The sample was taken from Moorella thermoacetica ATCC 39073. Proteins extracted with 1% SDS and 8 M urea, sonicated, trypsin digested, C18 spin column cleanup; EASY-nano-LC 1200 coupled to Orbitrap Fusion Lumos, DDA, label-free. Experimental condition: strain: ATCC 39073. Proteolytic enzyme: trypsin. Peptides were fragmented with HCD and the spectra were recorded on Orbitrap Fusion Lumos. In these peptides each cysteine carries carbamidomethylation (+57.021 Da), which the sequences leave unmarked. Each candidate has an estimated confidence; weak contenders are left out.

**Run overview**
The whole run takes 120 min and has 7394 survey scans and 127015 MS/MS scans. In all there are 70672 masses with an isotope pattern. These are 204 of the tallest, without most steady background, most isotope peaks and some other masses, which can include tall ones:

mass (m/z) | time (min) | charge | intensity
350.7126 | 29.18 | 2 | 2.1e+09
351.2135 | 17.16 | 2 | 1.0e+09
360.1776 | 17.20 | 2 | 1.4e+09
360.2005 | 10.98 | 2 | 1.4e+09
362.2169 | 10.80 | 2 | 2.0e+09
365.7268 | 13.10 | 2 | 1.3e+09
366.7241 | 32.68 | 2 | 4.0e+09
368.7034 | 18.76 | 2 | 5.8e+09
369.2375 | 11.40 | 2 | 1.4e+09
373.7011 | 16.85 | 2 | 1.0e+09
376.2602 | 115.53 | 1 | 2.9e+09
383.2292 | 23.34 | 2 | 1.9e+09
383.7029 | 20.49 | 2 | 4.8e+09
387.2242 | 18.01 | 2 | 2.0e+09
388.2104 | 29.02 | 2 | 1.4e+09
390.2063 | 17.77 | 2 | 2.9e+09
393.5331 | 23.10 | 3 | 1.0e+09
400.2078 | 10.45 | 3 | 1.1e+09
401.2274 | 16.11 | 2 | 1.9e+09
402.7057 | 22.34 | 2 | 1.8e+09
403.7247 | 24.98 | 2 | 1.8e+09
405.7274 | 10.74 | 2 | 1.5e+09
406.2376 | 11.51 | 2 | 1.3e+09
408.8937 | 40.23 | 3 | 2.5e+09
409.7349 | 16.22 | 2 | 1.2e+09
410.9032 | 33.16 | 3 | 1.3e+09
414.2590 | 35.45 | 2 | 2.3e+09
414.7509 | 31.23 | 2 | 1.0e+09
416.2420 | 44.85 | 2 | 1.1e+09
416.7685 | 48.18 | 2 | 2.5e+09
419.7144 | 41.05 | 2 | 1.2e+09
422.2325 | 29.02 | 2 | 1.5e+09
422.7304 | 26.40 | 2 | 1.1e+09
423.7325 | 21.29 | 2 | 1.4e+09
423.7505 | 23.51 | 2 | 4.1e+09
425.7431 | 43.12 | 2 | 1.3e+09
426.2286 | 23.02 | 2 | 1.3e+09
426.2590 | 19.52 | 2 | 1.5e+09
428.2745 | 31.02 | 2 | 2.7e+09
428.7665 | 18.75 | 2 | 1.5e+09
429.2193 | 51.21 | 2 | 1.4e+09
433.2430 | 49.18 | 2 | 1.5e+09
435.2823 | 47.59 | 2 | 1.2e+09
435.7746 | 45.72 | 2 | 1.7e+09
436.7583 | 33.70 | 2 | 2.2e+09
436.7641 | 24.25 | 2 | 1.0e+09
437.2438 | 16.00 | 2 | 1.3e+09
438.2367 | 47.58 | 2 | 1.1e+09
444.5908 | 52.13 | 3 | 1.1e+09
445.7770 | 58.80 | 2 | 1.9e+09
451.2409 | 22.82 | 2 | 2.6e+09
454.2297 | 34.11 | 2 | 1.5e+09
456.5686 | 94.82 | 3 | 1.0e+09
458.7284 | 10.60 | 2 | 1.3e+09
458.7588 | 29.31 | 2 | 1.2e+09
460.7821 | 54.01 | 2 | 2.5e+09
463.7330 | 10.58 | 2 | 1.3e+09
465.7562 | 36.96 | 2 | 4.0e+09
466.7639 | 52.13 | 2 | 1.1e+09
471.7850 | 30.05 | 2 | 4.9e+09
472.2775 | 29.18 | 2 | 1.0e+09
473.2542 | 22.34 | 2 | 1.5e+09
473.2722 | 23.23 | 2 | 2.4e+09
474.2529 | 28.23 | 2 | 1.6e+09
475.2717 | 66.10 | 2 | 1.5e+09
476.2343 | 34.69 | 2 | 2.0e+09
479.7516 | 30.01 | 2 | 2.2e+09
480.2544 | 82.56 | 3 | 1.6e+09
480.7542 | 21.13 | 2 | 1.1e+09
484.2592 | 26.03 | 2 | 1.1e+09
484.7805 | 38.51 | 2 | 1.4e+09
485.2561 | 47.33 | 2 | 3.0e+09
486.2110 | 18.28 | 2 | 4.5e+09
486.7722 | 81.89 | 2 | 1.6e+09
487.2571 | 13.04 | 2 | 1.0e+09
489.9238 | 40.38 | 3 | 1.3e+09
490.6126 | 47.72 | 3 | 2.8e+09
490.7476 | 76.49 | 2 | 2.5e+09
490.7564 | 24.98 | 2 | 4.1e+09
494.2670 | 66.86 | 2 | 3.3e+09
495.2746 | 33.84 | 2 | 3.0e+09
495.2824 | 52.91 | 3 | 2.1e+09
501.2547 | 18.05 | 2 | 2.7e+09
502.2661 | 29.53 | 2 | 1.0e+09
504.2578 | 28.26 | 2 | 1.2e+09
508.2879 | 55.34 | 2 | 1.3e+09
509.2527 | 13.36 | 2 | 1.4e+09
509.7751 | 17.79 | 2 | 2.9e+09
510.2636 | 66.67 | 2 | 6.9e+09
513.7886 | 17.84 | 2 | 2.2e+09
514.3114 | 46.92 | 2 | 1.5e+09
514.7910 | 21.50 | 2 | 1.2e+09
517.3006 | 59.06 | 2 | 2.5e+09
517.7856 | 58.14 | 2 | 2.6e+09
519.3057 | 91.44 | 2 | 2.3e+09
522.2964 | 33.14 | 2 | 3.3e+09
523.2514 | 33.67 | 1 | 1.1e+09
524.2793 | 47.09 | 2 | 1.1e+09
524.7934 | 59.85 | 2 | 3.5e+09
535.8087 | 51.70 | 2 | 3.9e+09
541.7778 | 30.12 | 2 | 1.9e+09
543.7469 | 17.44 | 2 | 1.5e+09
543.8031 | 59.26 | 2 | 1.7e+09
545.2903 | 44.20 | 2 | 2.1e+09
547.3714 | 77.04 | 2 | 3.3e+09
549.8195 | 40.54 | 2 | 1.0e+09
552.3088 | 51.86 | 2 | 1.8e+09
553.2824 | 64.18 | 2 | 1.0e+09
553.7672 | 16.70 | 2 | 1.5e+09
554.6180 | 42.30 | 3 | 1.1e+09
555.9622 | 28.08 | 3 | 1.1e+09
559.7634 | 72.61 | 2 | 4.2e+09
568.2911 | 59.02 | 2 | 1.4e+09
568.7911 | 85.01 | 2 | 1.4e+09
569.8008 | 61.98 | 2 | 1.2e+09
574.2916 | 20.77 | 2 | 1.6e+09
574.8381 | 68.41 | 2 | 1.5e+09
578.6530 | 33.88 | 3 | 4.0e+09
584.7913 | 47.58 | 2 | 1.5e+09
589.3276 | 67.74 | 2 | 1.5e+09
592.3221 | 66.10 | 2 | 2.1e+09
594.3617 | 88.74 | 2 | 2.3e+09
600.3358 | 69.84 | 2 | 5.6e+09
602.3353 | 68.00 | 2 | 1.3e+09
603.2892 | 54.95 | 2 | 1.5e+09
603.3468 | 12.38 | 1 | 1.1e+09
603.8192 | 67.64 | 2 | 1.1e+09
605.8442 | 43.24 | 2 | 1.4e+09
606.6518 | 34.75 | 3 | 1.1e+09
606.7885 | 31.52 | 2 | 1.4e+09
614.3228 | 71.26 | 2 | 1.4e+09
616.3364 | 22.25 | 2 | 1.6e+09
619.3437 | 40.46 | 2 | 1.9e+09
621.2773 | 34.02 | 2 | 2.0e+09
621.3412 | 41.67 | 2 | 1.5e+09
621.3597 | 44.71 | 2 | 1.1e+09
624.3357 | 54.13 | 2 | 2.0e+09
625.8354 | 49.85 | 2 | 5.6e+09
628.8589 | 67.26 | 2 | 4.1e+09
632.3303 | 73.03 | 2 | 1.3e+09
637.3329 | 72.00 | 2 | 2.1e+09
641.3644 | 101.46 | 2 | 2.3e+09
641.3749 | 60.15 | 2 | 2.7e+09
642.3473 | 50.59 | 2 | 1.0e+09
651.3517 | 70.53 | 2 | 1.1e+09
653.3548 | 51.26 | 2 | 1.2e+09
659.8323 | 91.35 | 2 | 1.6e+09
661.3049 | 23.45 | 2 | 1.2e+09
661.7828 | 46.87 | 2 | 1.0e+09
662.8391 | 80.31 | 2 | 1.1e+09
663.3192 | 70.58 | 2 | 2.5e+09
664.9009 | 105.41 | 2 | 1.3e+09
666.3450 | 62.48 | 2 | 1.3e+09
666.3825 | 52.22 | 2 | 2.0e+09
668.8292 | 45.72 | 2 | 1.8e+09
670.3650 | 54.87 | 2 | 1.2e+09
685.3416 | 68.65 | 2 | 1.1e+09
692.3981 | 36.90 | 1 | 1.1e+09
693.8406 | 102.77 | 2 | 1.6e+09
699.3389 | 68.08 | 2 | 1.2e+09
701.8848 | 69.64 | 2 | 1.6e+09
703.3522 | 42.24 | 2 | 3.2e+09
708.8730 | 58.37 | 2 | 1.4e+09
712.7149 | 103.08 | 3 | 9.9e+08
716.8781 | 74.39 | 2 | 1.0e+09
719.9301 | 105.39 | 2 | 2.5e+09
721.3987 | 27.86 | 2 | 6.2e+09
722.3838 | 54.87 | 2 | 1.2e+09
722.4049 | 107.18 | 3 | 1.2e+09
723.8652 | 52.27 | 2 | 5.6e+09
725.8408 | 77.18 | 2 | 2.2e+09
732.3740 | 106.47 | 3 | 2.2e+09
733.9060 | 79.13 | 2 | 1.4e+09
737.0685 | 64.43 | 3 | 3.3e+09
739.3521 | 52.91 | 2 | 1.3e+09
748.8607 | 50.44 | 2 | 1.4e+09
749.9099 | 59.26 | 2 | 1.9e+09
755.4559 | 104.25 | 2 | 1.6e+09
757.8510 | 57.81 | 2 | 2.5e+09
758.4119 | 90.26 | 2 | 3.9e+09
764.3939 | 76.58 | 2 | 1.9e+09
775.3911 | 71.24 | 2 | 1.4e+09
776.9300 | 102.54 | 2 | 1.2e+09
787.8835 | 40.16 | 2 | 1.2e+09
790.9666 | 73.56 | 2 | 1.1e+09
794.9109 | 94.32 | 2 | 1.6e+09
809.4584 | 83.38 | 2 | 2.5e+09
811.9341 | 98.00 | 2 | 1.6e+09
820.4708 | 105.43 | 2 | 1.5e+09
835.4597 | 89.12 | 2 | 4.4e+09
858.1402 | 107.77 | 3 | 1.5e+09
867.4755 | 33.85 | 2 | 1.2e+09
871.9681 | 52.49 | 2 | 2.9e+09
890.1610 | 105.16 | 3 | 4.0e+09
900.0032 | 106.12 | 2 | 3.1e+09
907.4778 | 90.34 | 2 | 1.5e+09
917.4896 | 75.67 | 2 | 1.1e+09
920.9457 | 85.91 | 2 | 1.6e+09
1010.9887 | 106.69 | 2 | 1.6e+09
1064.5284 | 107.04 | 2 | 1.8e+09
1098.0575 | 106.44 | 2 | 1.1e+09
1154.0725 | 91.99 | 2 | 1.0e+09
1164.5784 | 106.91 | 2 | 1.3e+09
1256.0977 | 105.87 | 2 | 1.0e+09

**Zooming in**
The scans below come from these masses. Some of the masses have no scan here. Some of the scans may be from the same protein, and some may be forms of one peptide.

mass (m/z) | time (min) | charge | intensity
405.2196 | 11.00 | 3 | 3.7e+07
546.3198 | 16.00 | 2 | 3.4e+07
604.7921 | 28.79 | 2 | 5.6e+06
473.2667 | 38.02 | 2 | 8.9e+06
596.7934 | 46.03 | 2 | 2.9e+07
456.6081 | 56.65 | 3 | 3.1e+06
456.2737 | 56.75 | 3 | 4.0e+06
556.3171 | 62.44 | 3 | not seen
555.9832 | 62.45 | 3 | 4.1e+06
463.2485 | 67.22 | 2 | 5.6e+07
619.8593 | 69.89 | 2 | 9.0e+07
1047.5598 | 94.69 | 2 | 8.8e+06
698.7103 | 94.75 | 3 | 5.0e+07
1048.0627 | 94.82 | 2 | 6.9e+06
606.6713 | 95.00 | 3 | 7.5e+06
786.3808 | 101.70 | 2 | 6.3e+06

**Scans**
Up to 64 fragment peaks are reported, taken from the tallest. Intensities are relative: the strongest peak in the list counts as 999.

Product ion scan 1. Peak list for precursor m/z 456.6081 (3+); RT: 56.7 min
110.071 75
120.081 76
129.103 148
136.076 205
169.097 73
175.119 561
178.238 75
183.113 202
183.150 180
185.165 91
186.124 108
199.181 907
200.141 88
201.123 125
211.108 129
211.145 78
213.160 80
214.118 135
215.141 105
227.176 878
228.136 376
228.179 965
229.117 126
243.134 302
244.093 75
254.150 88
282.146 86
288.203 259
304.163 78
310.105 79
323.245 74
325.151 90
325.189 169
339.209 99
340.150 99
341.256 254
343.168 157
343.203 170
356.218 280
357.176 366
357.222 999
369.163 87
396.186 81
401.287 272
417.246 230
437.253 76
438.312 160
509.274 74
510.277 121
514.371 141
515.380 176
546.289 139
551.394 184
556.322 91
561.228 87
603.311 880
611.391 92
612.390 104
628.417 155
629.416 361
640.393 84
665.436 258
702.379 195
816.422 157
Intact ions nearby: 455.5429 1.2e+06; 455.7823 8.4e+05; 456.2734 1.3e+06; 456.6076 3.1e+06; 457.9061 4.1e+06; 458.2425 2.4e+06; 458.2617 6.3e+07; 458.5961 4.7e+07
Marked peaks: y1 at 175.12; y2 at 304.16; y3 at 417.25; y4 at 546.29; y5 at 603.31; y6 at 702.38; y7 at 816.42; b3 at 341.26; b4 at 438.31; b5 at 551.39; b6 at 665.44; b3-H2O at 323.25; b4-NH3^2 at 211.15; int PIN at 325.19
ID: KLVPINVGELER as its M+1 isotope, probability 0.99

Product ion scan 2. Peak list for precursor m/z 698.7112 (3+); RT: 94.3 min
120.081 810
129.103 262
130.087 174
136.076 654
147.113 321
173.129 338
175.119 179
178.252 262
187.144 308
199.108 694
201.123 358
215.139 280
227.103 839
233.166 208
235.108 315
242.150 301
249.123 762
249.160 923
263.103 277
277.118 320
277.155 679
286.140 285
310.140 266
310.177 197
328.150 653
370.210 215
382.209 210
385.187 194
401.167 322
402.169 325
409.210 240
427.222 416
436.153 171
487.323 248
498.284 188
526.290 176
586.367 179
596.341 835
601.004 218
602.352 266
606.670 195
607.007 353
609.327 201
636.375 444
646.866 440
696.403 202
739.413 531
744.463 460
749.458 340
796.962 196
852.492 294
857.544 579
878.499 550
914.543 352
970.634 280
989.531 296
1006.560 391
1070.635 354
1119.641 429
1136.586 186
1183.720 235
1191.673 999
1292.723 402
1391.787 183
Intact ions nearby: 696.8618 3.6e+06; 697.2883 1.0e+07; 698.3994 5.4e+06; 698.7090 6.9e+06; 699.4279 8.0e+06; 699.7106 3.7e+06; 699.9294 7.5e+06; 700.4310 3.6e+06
Marked peaks: y1 at 147.11; y5 at 487.32; y6 at 602.35; y7 at 739.41; y7^2 at 370.21; y8 at 852.49; y11 at 1191.67; y11^2 at 596.34; y12 at 1292.72; y12^2 at 646.87; y13 at 1391.79; y13^2 at 696.40; y17^3 at 606.67; b2 at 277.12; y1-H2O at 129.10; y1-NH3 at 130.09; a2 at 249.12; int PET-H2O at 310.14; int PET at 328.15; int PETV at 427.22; int PETVV at 526.29; immonium F at 120.08; y17^3+i at 607.01
ID: FEPETVVTPELLHDAGLVK, probability 0.99
Probable second peptide in the scan: LGANAILGVSLAVAK/2 at m/z 698.93, with b3 at 242.15; y8 at 744.46; y9 at 857.54; y10 at 970.63

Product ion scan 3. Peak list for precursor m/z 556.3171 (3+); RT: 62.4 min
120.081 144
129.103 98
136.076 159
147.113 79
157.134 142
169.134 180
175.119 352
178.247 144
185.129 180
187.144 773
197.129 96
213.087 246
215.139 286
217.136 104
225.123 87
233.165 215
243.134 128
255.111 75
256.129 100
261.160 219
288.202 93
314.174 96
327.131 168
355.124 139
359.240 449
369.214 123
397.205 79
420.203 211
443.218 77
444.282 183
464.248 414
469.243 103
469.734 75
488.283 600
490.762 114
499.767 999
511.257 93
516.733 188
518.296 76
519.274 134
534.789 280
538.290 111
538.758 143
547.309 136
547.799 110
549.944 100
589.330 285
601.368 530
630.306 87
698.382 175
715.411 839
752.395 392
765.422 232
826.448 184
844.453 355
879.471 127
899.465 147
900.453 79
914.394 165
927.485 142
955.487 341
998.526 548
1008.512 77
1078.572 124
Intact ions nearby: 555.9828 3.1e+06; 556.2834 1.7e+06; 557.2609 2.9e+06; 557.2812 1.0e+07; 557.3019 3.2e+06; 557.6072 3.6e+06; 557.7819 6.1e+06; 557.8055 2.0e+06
Marked peaks: y1 at 147.11; y4 at 444.28; y7 at 765.42; y8 at 879.47; y10 at 1078.57; b2 at 215.14; y1-H2O at 129.10; b2-H2O at 197.13; a2 at 187.14; immonium F at 120.08
ID: TILFLAQNPSHPSLK as its M+1 isotope, probability 0.85

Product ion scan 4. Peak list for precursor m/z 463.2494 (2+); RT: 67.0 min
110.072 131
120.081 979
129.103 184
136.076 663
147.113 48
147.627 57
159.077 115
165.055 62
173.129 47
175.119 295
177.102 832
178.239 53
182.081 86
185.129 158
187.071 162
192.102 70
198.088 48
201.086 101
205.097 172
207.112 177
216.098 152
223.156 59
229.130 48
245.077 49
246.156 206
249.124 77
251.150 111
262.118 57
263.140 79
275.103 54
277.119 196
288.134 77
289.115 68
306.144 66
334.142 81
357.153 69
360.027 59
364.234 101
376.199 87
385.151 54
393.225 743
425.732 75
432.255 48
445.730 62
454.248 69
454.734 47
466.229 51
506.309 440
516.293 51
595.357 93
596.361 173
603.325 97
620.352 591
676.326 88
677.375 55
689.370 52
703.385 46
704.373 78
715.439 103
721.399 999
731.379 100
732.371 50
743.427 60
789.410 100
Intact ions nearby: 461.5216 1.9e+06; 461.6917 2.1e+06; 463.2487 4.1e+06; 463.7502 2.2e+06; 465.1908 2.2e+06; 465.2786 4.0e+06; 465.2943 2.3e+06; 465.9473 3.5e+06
Marked peaks: y1 at 175.12; y2 at 246.16; y3 at 393.23; y4 at 506.31; y5 at 620.35; y6 at 721.40; b2 at 205.10; b3 at 306.14; y2-NH3 at 229.13; y3-NH3 at 376.20; y5-NH3 at 603.33; y6-H2O at 703.39; y6-NH3 at 704.37; y7-H2O^2 at 425.73; b3-H2O at 288.13; a2 at 177.10; p-H2O^2 at 454.25; p-NH3^2 at 454.73; int TN-H2O at 198.09; int TN at 216.10; int FT at 249.12; immonium F at 120.08
ID: GFTNIFAR, probability 0.99

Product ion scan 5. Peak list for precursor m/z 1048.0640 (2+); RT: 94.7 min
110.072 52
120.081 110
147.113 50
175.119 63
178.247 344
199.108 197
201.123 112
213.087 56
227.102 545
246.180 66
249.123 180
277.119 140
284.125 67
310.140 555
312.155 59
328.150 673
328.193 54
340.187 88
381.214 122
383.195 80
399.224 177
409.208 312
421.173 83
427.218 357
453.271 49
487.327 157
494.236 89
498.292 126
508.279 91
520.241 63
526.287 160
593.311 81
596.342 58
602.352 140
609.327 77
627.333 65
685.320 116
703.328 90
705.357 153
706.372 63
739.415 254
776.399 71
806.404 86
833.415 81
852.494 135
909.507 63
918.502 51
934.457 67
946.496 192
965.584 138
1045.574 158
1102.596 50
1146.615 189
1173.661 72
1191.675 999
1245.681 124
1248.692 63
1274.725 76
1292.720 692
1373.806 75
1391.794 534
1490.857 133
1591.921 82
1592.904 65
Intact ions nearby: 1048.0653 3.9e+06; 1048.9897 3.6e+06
Marked peaks: y1 at 147.11; y2 at 246.18; y5 at 487.33; y6 at 602.35; y7 at 739.42; y8 at 852.49; y9 at 965.58; y11 at 1191.68; y11^2 at 596.34; y12 at 1292.72; y13 at 1391.79; y14 at 1490.86; y15 at 1591.92; y17^2 at 909.51; b2 at 277.12; b6 at 703.33; y11-H2O at 1173.66; y12-H2O at 1274.73; b6-H2O at 685.32; a2 at 249.12; int TP at 199.11; int TV at 201.12; int EP at 227.10; int PET-H2O at 310.14; int PET at 328.15; int PEL at 340.19; int PETV at 427.22; int PELL at 453.27; int PETVV at 526.29; int PETVVT at 627.33; int PELLHD at 705.36; immonium H at 110.07; immonium F at 120.08
ID: FEPETVVTPELLHDAGLVK as its M+1 isotope, probability 0.99

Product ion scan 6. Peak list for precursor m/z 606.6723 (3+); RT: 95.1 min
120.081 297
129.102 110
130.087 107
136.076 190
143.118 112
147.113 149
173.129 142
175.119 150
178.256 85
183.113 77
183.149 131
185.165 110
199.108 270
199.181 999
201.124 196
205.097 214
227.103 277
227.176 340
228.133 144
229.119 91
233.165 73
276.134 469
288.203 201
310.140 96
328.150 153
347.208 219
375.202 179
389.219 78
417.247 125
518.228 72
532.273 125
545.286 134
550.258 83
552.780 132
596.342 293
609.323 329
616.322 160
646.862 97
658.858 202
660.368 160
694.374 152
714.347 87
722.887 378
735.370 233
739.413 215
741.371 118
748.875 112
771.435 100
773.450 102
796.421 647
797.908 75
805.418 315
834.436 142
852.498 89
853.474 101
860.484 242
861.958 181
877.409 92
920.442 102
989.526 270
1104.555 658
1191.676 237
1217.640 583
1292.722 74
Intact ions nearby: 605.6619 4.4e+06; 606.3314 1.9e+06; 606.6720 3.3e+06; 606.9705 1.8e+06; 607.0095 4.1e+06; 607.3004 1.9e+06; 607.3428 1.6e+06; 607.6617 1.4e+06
Relative to scan 2, this peptide measures about 276.12 Da lighter. Shared peaks include scan 2's y1, y7, y8, y11, y11^2, y12 and y12^2.
Marked peaks: y1 at 147.11; y7 at 739.41; y8 at 852.50; y11 at 1191.68; y11^2 at 596.34; y12 at 1292.72; y12^2 at 646.86; b2 at 227.10; b3 at 328.15; y1-H2O at 129.10; y1-NH3 at 130.09; b3-H2O at 310.14; b6-H2O at 609.32; a2 at 199.11
ID: PETVVTPELLHDAGLVK, probability 0.90

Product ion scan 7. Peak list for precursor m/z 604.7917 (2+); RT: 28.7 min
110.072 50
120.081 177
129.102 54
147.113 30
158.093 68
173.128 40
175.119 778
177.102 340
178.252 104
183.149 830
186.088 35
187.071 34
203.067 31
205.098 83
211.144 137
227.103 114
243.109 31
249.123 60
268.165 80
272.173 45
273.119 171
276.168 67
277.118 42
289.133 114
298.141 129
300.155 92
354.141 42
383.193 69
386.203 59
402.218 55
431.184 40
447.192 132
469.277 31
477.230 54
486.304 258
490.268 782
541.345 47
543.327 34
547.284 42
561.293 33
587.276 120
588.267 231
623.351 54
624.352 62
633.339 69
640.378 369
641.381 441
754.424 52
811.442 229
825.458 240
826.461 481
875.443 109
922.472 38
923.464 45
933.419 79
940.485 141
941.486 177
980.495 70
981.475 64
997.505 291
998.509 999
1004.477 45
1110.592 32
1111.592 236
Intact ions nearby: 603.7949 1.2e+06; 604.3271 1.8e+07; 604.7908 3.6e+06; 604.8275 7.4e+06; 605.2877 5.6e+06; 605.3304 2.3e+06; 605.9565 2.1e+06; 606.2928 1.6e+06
Marked peaks: y1 at 175.12; y2 at 276.17; y4 at 486.30; y5 at 633.34; y8 at 875.44; y9 at 1004.48; b2 at 205.10; b9 at 933.42; y1-NH3 at 158.09; y4-NH3 at 469.28; y7-CH4SO at 754.42; y8-CH4SO at 811.44; y9-CH4SO at 940.49; a2 at 177.10; int GGQ at 243.11; immonium F at 120.08
ID: GFEGGQM(ox)PLTR, probability 0.99

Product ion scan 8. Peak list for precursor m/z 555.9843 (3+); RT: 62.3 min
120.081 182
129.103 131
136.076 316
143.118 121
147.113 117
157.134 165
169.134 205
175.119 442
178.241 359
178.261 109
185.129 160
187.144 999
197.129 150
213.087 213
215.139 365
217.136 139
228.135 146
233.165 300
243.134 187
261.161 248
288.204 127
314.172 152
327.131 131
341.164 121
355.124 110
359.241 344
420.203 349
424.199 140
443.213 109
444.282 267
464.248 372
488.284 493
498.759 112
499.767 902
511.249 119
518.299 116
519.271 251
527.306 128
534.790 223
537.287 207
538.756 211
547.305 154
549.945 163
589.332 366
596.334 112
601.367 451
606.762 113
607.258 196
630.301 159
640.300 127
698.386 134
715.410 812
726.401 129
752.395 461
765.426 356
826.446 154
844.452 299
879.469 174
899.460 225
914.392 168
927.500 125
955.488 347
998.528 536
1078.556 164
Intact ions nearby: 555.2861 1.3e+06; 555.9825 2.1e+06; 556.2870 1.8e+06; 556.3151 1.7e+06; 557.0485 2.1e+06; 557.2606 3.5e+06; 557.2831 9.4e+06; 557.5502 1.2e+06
Marked peaks: y1 at 147.11; y4 at 444.28; y7 at 765.43; y8 at 879.47; y10 at 1078.56; y11^2 at 596.33; y13^2 at 726.40; b2 at 215.14; y1-H2O at 129.10; b2-H2O at 197.13; a2 at 187.14; immonium F at 120.08
ID: TILFLAQNPSHPSLK, probability 0.99

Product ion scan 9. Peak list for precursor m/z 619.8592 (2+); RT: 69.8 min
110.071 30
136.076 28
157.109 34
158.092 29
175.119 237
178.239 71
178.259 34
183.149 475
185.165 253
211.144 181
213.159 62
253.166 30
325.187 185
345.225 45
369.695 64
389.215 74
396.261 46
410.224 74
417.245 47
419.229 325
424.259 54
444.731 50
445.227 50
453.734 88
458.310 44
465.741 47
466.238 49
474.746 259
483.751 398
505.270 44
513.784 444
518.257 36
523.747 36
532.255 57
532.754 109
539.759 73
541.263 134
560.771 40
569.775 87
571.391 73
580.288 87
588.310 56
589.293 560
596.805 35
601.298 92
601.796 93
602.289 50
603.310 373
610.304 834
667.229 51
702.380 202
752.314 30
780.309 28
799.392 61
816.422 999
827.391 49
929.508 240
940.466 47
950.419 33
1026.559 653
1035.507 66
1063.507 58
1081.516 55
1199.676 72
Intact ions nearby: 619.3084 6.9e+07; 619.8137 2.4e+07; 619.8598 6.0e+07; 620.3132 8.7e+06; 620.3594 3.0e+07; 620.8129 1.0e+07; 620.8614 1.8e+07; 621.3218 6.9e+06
Marked peaks: y1 at 175.12; y3 at 417.25; y5 at 603.31; y6 at 702.38; y7 at 816.42; y8 at 929.51; y9 at 1026.56; y9^2 at 513.78; b2 at 213.16; y1-H2O at 157.11; y1-NH3 at 158.09; y7-NH3 at 799.39; y9-NH3^2 at 505.27; a2 at 185.17; int PIN at 325.19; int VPIN at 424.26
ID: LVPINVGELER, probability 0.99

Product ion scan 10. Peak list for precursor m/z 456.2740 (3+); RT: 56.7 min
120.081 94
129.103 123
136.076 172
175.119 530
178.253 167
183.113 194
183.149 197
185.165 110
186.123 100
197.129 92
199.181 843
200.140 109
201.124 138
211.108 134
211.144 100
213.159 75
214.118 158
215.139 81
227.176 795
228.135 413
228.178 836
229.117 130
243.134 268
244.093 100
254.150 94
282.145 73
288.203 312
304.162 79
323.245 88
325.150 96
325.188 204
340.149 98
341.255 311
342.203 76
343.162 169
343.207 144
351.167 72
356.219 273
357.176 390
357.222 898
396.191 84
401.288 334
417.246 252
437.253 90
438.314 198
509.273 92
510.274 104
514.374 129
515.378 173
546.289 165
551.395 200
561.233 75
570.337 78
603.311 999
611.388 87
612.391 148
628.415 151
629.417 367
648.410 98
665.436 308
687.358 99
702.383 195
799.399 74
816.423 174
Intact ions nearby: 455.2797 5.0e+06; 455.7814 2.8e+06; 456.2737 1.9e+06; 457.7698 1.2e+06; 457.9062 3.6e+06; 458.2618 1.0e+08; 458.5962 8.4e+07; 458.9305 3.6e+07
Compared with scan 9, this peptide measures about 128.10 Da heavier. Shared peaks include that scan's y1, y3, y5, y6 and y7. Shifted by that mass: that scan's b2 to 341.26 (b3 here).
Marked peaks: y1 at 175.12; y2 at 304.16; y3 at 417.25; y4 at 546.29; y5 at 603.31; y6 at 702.38; y7 at 816.42; b3 at 341.26; b4 at 438.31; b5 at 551.40; b6 at 665.44; y7-NH3 at 799.40; b3-H2O at 323.25; b4-NH3^2 at 211.14; b6-NH3 at 648.41; int PIN at 325.19
ID: KLVPINVGELER, probability 0.99

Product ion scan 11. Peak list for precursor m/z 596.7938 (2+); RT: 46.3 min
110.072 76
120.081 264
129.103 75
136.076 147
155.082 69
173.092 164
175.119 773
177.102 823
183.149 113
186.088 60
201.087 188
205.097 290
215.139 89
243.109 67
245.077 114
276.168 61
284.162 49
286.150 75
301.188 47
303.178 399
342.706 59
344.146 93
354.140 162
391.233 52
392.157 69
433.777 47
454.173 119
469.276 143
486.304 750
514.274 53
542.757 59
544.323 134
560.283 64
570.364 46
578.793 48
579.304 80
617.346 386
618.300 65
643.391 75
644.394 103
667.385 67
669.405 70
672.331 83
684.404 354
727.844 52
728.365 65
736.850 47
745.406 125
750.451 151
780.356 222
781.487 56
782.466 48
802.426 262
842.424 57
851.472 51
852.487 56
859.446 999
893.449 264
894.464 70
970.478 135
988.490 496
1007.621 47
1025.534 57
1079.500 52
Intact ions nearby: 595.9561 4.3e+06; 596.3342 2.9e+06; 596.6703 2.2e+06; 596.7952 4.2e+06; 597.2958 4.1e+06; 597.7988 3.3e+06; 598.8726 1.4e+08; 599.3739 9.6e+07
Relative to scan 7, the neutral mass is about 16.00 Da lighter. Shared peaks include that scan's b2, y1, y2 and y4. Shifted by that mass: scan 7's y5 to 617.35, y8 to 859.45, y9 to 988.49.
Marked peaks: y1 at 175.12; y2 at 276.17; y4 at 486.30; y5 at 617.35; y6 at 745.41; y7 at 802.43; y8 at 859.45; y9 at 988.49; b2 at 205.10; y4-NH3 at 469.28; y8-NH3 at 842.42; y9-H2O at 970.48; a2 at 177.10; int GQ at 186.09; int LT at 215.14; int GGQ at 243.11; immonium F at 120.08
ID: GFEGGQMPLTR, probability 0.99

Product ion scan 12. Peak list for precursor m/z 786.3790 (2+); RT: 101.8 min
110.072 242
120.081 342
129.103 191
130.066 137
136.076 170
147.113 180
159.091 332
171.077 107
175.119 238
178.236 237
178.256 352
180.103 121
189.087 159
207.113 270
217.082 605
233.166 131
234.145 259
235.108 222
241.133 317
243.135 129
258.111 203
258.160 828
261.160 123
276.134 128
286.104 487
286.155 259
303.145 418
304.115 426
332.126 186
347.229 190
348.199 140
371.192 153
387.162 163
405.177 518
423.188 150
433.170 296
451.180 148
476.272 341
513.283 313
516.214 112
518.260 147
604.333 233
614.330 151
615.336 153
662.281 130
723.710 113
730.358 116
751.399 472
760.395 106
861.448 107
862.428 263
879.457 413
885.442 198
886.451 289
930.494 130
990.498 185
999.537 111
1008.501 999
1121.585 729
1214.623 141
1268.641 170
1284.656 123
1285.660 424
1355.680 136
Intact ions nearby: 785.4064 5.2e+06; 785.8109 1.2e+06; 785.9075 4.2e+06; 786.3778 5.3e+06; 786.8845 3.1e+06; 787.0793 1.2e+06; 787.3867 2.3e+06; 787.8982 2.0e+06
Marked peaks: y1 at 147.11; y2 at 234.15; y3 at 347.23; y4 at 476.27; y5 at 604.33; y6 at 751.40; y7 at 879.46; y8 at 1008.50; y9 at 1121.59; y11 at 1355.68; b2 at 217.08; b3 at 304.12; b4 at 451.18; y1-H2O at 129.10; y7-H2O at 861.45; y7-NH3 at 862.43; y8-H2O at 990.50; b3-H2O at 286.10; b4-H2O at 433.17; a2 at 189.09; a4 at 423.19; int SF-CO at 207.11; int FL-CO at 233.17; int SF at 235.11; int LE at 243.14; int FL at 261.16; int QF at 276.13; int LEQ at 371.19; int EQF at 405.18; int FLEQ at 518.26; immonium F at 120.08
ID: TDSFLEQFQELSK, probability 0.90

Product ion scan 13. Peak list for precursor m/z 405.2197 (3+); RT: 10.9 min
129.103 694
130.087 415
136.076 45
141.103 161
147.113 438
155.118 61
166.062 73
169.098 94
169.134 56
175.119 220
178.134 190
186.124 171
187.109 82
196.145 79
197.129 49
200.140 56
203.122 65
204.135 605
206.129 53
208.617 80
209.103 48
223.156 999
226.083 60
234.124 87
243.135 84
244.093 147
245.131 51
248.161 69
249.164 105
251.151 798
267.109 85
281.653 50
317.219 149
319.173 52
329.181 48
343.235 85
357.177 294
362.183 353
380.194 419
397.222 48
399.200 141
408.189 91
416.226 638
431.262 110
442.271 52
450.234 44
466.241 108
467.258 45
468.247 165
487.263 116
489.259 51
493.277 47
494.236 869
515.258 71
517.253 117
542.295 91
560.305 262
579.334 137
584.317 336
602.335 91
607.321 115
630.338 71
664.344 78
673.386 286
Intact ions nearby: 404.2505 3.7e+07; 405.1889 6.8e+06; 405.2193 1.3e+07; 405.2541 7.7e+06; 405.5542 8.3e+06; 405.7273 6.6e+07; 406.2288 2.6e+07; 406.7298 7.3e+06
Marked peaks: y1 at 175.12; y3 at 319.17; y4 at 416.23; y4^2 at 208.62; y5 at 487.26; y6 at 584.32; b2 at 251.15; b3 at 380.19; b4 at 493.28; b5 at 630.34; y4-NH3 at 399.20; b3-H2O at 362.18; a2 at 223.16; int HELH at 517.25
ID: LHELHPAPGSR, probability 0.99

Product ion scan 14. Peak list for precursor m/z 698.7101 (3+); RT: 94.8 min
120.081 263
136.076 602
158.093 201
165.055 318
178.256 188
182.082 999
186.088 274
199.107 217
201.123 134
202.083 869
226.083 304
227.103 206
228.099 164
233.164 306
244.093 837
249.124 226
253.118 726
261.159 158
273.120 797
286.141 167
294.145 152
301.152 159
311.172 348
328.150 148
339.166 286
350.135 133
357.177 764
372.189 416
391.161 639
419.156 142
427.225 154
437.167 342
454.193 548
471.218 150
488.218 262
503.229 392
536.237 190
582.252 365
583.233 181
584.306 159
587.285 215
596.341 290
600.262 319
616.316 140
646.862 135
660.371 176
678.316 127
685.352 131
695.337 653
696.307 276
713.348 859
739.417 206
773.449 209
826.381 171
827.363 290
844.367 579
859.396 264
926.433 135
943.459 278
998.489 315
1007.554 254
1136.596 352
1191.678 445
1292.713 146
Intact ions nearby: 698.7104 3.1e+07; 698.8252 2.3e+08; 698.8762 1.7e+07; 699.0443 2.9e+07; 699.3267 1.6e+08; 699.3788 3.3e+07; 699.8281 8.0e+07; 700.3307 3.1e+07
The same precursor as scan 2 and at about the same time. Recurring here: scan 2's y7, y11, y11^2, y12 and y12^2.
Marked peaks: y7 at 739.42; y11 at 1191.68; y11^2 at 596.34; y12 at 1292.71; y12^2 at 646.86; a2 at 249.12; immonium F at 120.08
ID: FEPETVVTPELLHDAGLVK, probability 0.60
Probable second peptide in the scan: ENIDQLMVSNAY/2 at m/z 698.83, with y1 at 182.08; b2 at 244.09; y2 at 253.12; b3 at 357.18; y4 at 454.19; b5 at 600.26; b6 at 713.35; b8 at 943.46

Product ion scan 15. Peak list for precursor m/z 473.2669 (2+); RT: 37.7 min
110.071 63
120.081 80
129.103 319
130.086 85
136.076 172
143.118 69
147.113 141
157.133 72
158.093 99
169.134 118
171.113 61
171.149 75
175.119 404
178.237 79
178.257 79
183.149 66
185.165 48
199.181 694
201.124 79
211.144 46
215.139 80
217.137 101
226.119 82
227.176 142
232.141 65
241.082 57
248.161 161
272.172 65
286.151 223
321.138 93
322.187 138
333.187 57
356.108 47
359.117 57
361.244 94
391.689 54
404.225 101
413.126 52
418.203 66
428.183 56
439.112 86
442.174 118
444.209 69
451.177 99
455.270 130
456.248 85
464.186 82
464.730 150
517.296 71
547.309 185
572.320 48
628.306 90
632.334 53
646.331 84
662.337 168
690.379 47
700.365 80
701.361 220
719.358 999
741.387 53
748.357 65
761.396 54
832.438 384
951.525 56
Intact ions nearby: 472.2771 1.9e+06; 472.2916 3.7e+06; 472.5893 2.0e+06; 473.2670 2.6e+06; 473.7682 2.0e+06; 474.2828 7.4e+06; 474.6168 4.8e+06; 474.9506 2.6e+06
Marked peaks: y1 at 147.11; y2 at 248.16; y3 at 361.24; y5 at 547.31; y6 at 662.34; y7 at 719.36; y8 at 832.44; b2 at 227.18; b5 at 456.25; y1-H2O at 129.10; y1-NH3 at 130.09; a2 at 199.18
ID: ILGDGELTK, probability 0.99

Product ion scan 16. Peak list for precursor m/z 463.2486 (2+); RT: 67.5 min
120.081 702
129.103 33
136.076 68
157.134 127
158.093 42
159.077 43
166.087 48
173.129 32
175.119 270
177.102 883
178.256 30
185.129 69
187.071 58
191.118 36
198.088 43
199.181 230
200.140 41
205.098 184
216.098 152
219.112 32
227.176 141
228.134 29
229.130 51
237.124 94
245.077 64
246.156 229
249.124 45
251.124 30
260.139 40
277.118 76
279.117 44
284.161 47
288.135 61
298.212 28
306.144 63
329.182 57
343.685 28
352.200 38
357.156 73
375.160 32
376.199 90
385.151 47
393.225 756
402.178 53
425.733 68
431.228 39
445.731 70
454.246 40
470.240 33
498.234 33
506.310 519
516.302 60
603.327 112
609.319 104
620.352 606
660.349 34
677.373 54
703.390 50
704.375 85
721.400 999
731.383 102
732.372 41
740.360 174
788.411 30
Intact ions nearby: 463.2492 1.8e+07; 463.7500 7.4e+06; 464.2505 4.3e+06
Same precursor as scan 4 and at about the same time. The peaks in common include scan 4's b2, b3, y1, y2, y3, y4, y5 and y6.
Marked peaks: y1 at 175.12; y2 at 246.16; y3 at 393.23; y4 at 506.31; y5 at 620.35; y6 at 721.40; b2 at 205.10; b3 at 306.14; y1-NH3 at 158.09; y2-NH3 at 229.13; y3-NH3 at 376.20; y5-NH3 at 603.33; y6-H2O at 703.39; y6-NH3 at 704.38; y6-H2O^2 at 352.20; y7-H2O^2 at 425.73; b3-H2O at 288.14; b4-H2O at 402.18; a2 at 177.10; p-H2O^2 at 454.25; int FA-CO at 191.12; int TN-H2O at 198.09; int NI-CO at 200.14; int TN at 216.10; int FA at 219.11; int NI at 228.13; int FT at 249.12; int TNI at 329.18; immonium F at 120.08
ID: GFTNIFAR, probability 0.99

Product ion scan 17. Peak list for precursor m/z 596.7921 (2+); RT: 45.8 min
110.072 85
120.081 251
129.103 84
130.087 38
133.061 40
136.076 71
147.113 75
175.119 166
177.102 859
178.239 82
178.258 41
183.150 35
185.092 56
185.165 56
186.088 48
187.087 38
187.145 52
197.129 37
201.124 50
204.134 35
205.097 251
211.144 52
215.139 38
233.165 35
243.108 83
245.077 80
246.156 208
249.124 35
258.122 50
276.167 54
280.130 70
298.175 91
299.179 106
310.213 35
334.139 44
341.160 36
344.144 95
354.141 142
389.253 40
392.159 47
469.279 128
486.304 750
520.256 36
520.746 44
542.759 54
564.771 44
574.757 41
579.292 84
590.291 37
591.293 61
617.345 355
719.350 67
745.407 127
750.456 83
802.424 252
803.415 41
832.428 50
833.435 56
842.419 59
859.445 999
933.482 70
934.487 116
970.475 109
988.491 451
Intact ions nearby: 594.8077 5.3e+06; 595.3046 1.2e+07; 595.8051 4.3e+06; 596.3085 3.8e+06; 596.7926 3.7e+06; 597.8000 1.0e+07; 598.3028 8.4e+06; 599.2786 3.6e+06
Same precursor as scan 11. Shared peaks include that scan's y1, y2, y4, y5, y6, y7, y8 and y9.
Marked peaks: y1 at 175.12; y2 at 276.17; y3 at 389.25; y4 at 486.30; y5 at 617.35; y6 at 745.41; y7 at 802.42; y8 at 859.45; y9 at 988.49; b2 at 205.10; b3 at 334.14; y4-NH3 at 469.28; y8-NH3 at 842.42; y9-H2O at 970.48; b2-H2O at 187.09; a2 at 177.10; int PL-CO at 183.15; int GQ at 186.09; int LT-CO at 187.15; int LT-H2O at 197.13; int PL at 211.14; int LT at 215.14; int GGQ at 243.11; immonium F at 120.08
ID: GFEGGQMPLTR, probability 0.99

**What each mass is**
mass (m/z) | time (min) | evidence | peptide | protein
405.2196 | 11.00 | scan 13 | LHELHPAPGSR | rplO
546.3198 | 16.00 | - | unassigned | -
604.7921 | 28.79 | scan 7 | GFEGGQM(ox)PLTR | rplO
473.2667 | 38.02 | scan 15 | ILGDGELTK | rplO
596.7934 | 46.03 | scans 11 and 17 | GFEGGQMPLTR | rplO
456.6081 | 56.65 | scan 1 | KLVPINVGELER as its M+1 isotope | rplO
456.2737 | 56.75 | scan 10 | KLVPINVGELER | rplO
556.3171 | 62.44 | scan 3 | TILFLAQNPSHPSLK as its M+1 isotope | Uncharacterized protein (Q2RH51)
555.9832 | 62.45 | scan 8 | TILFLAQNPSHPSLK | Uncharacterized protein (Q2RH51)
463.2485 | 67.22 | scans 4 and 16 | GFTNIFAR | rplO
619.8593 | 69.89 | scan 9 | LVPINVGELER | rplO
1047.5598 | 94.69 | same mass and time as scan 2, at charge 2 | FEPETVVTPELLHDAGLVK | rplO
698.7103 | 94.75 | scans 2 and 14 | FEPETVVTPELLHDAGLVK | rplO
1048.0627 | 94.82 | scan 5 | FEPETVVTPELLHDAGLVK as its M+1 isotope | rplO
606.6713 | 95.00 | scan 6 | PETVVTPELLHDAGLVK | rplO
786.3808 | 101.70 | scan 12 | TDSFLEQFQELSK | Uncharacterized protein (Q2RH51)

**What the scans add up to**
- Scans 1, 2, 4, 5, 6, 7, 9, 10, 11, 13, 15, 16 and 17: 8 peptides of Large ribosomal subunit protein uL15 (rplO, Q2RFR6). These scans cover residues 3-13, 49-59, 65-103 and 111-119 of its 146 residues. Scan 14 may belong here too.
- Scans 3, 8 and 12: 2 peptides of Uncharacterized protein (Moth_1940, Q2RH51). These scans cover residues 7-19 and 28-42 of its 85 residues.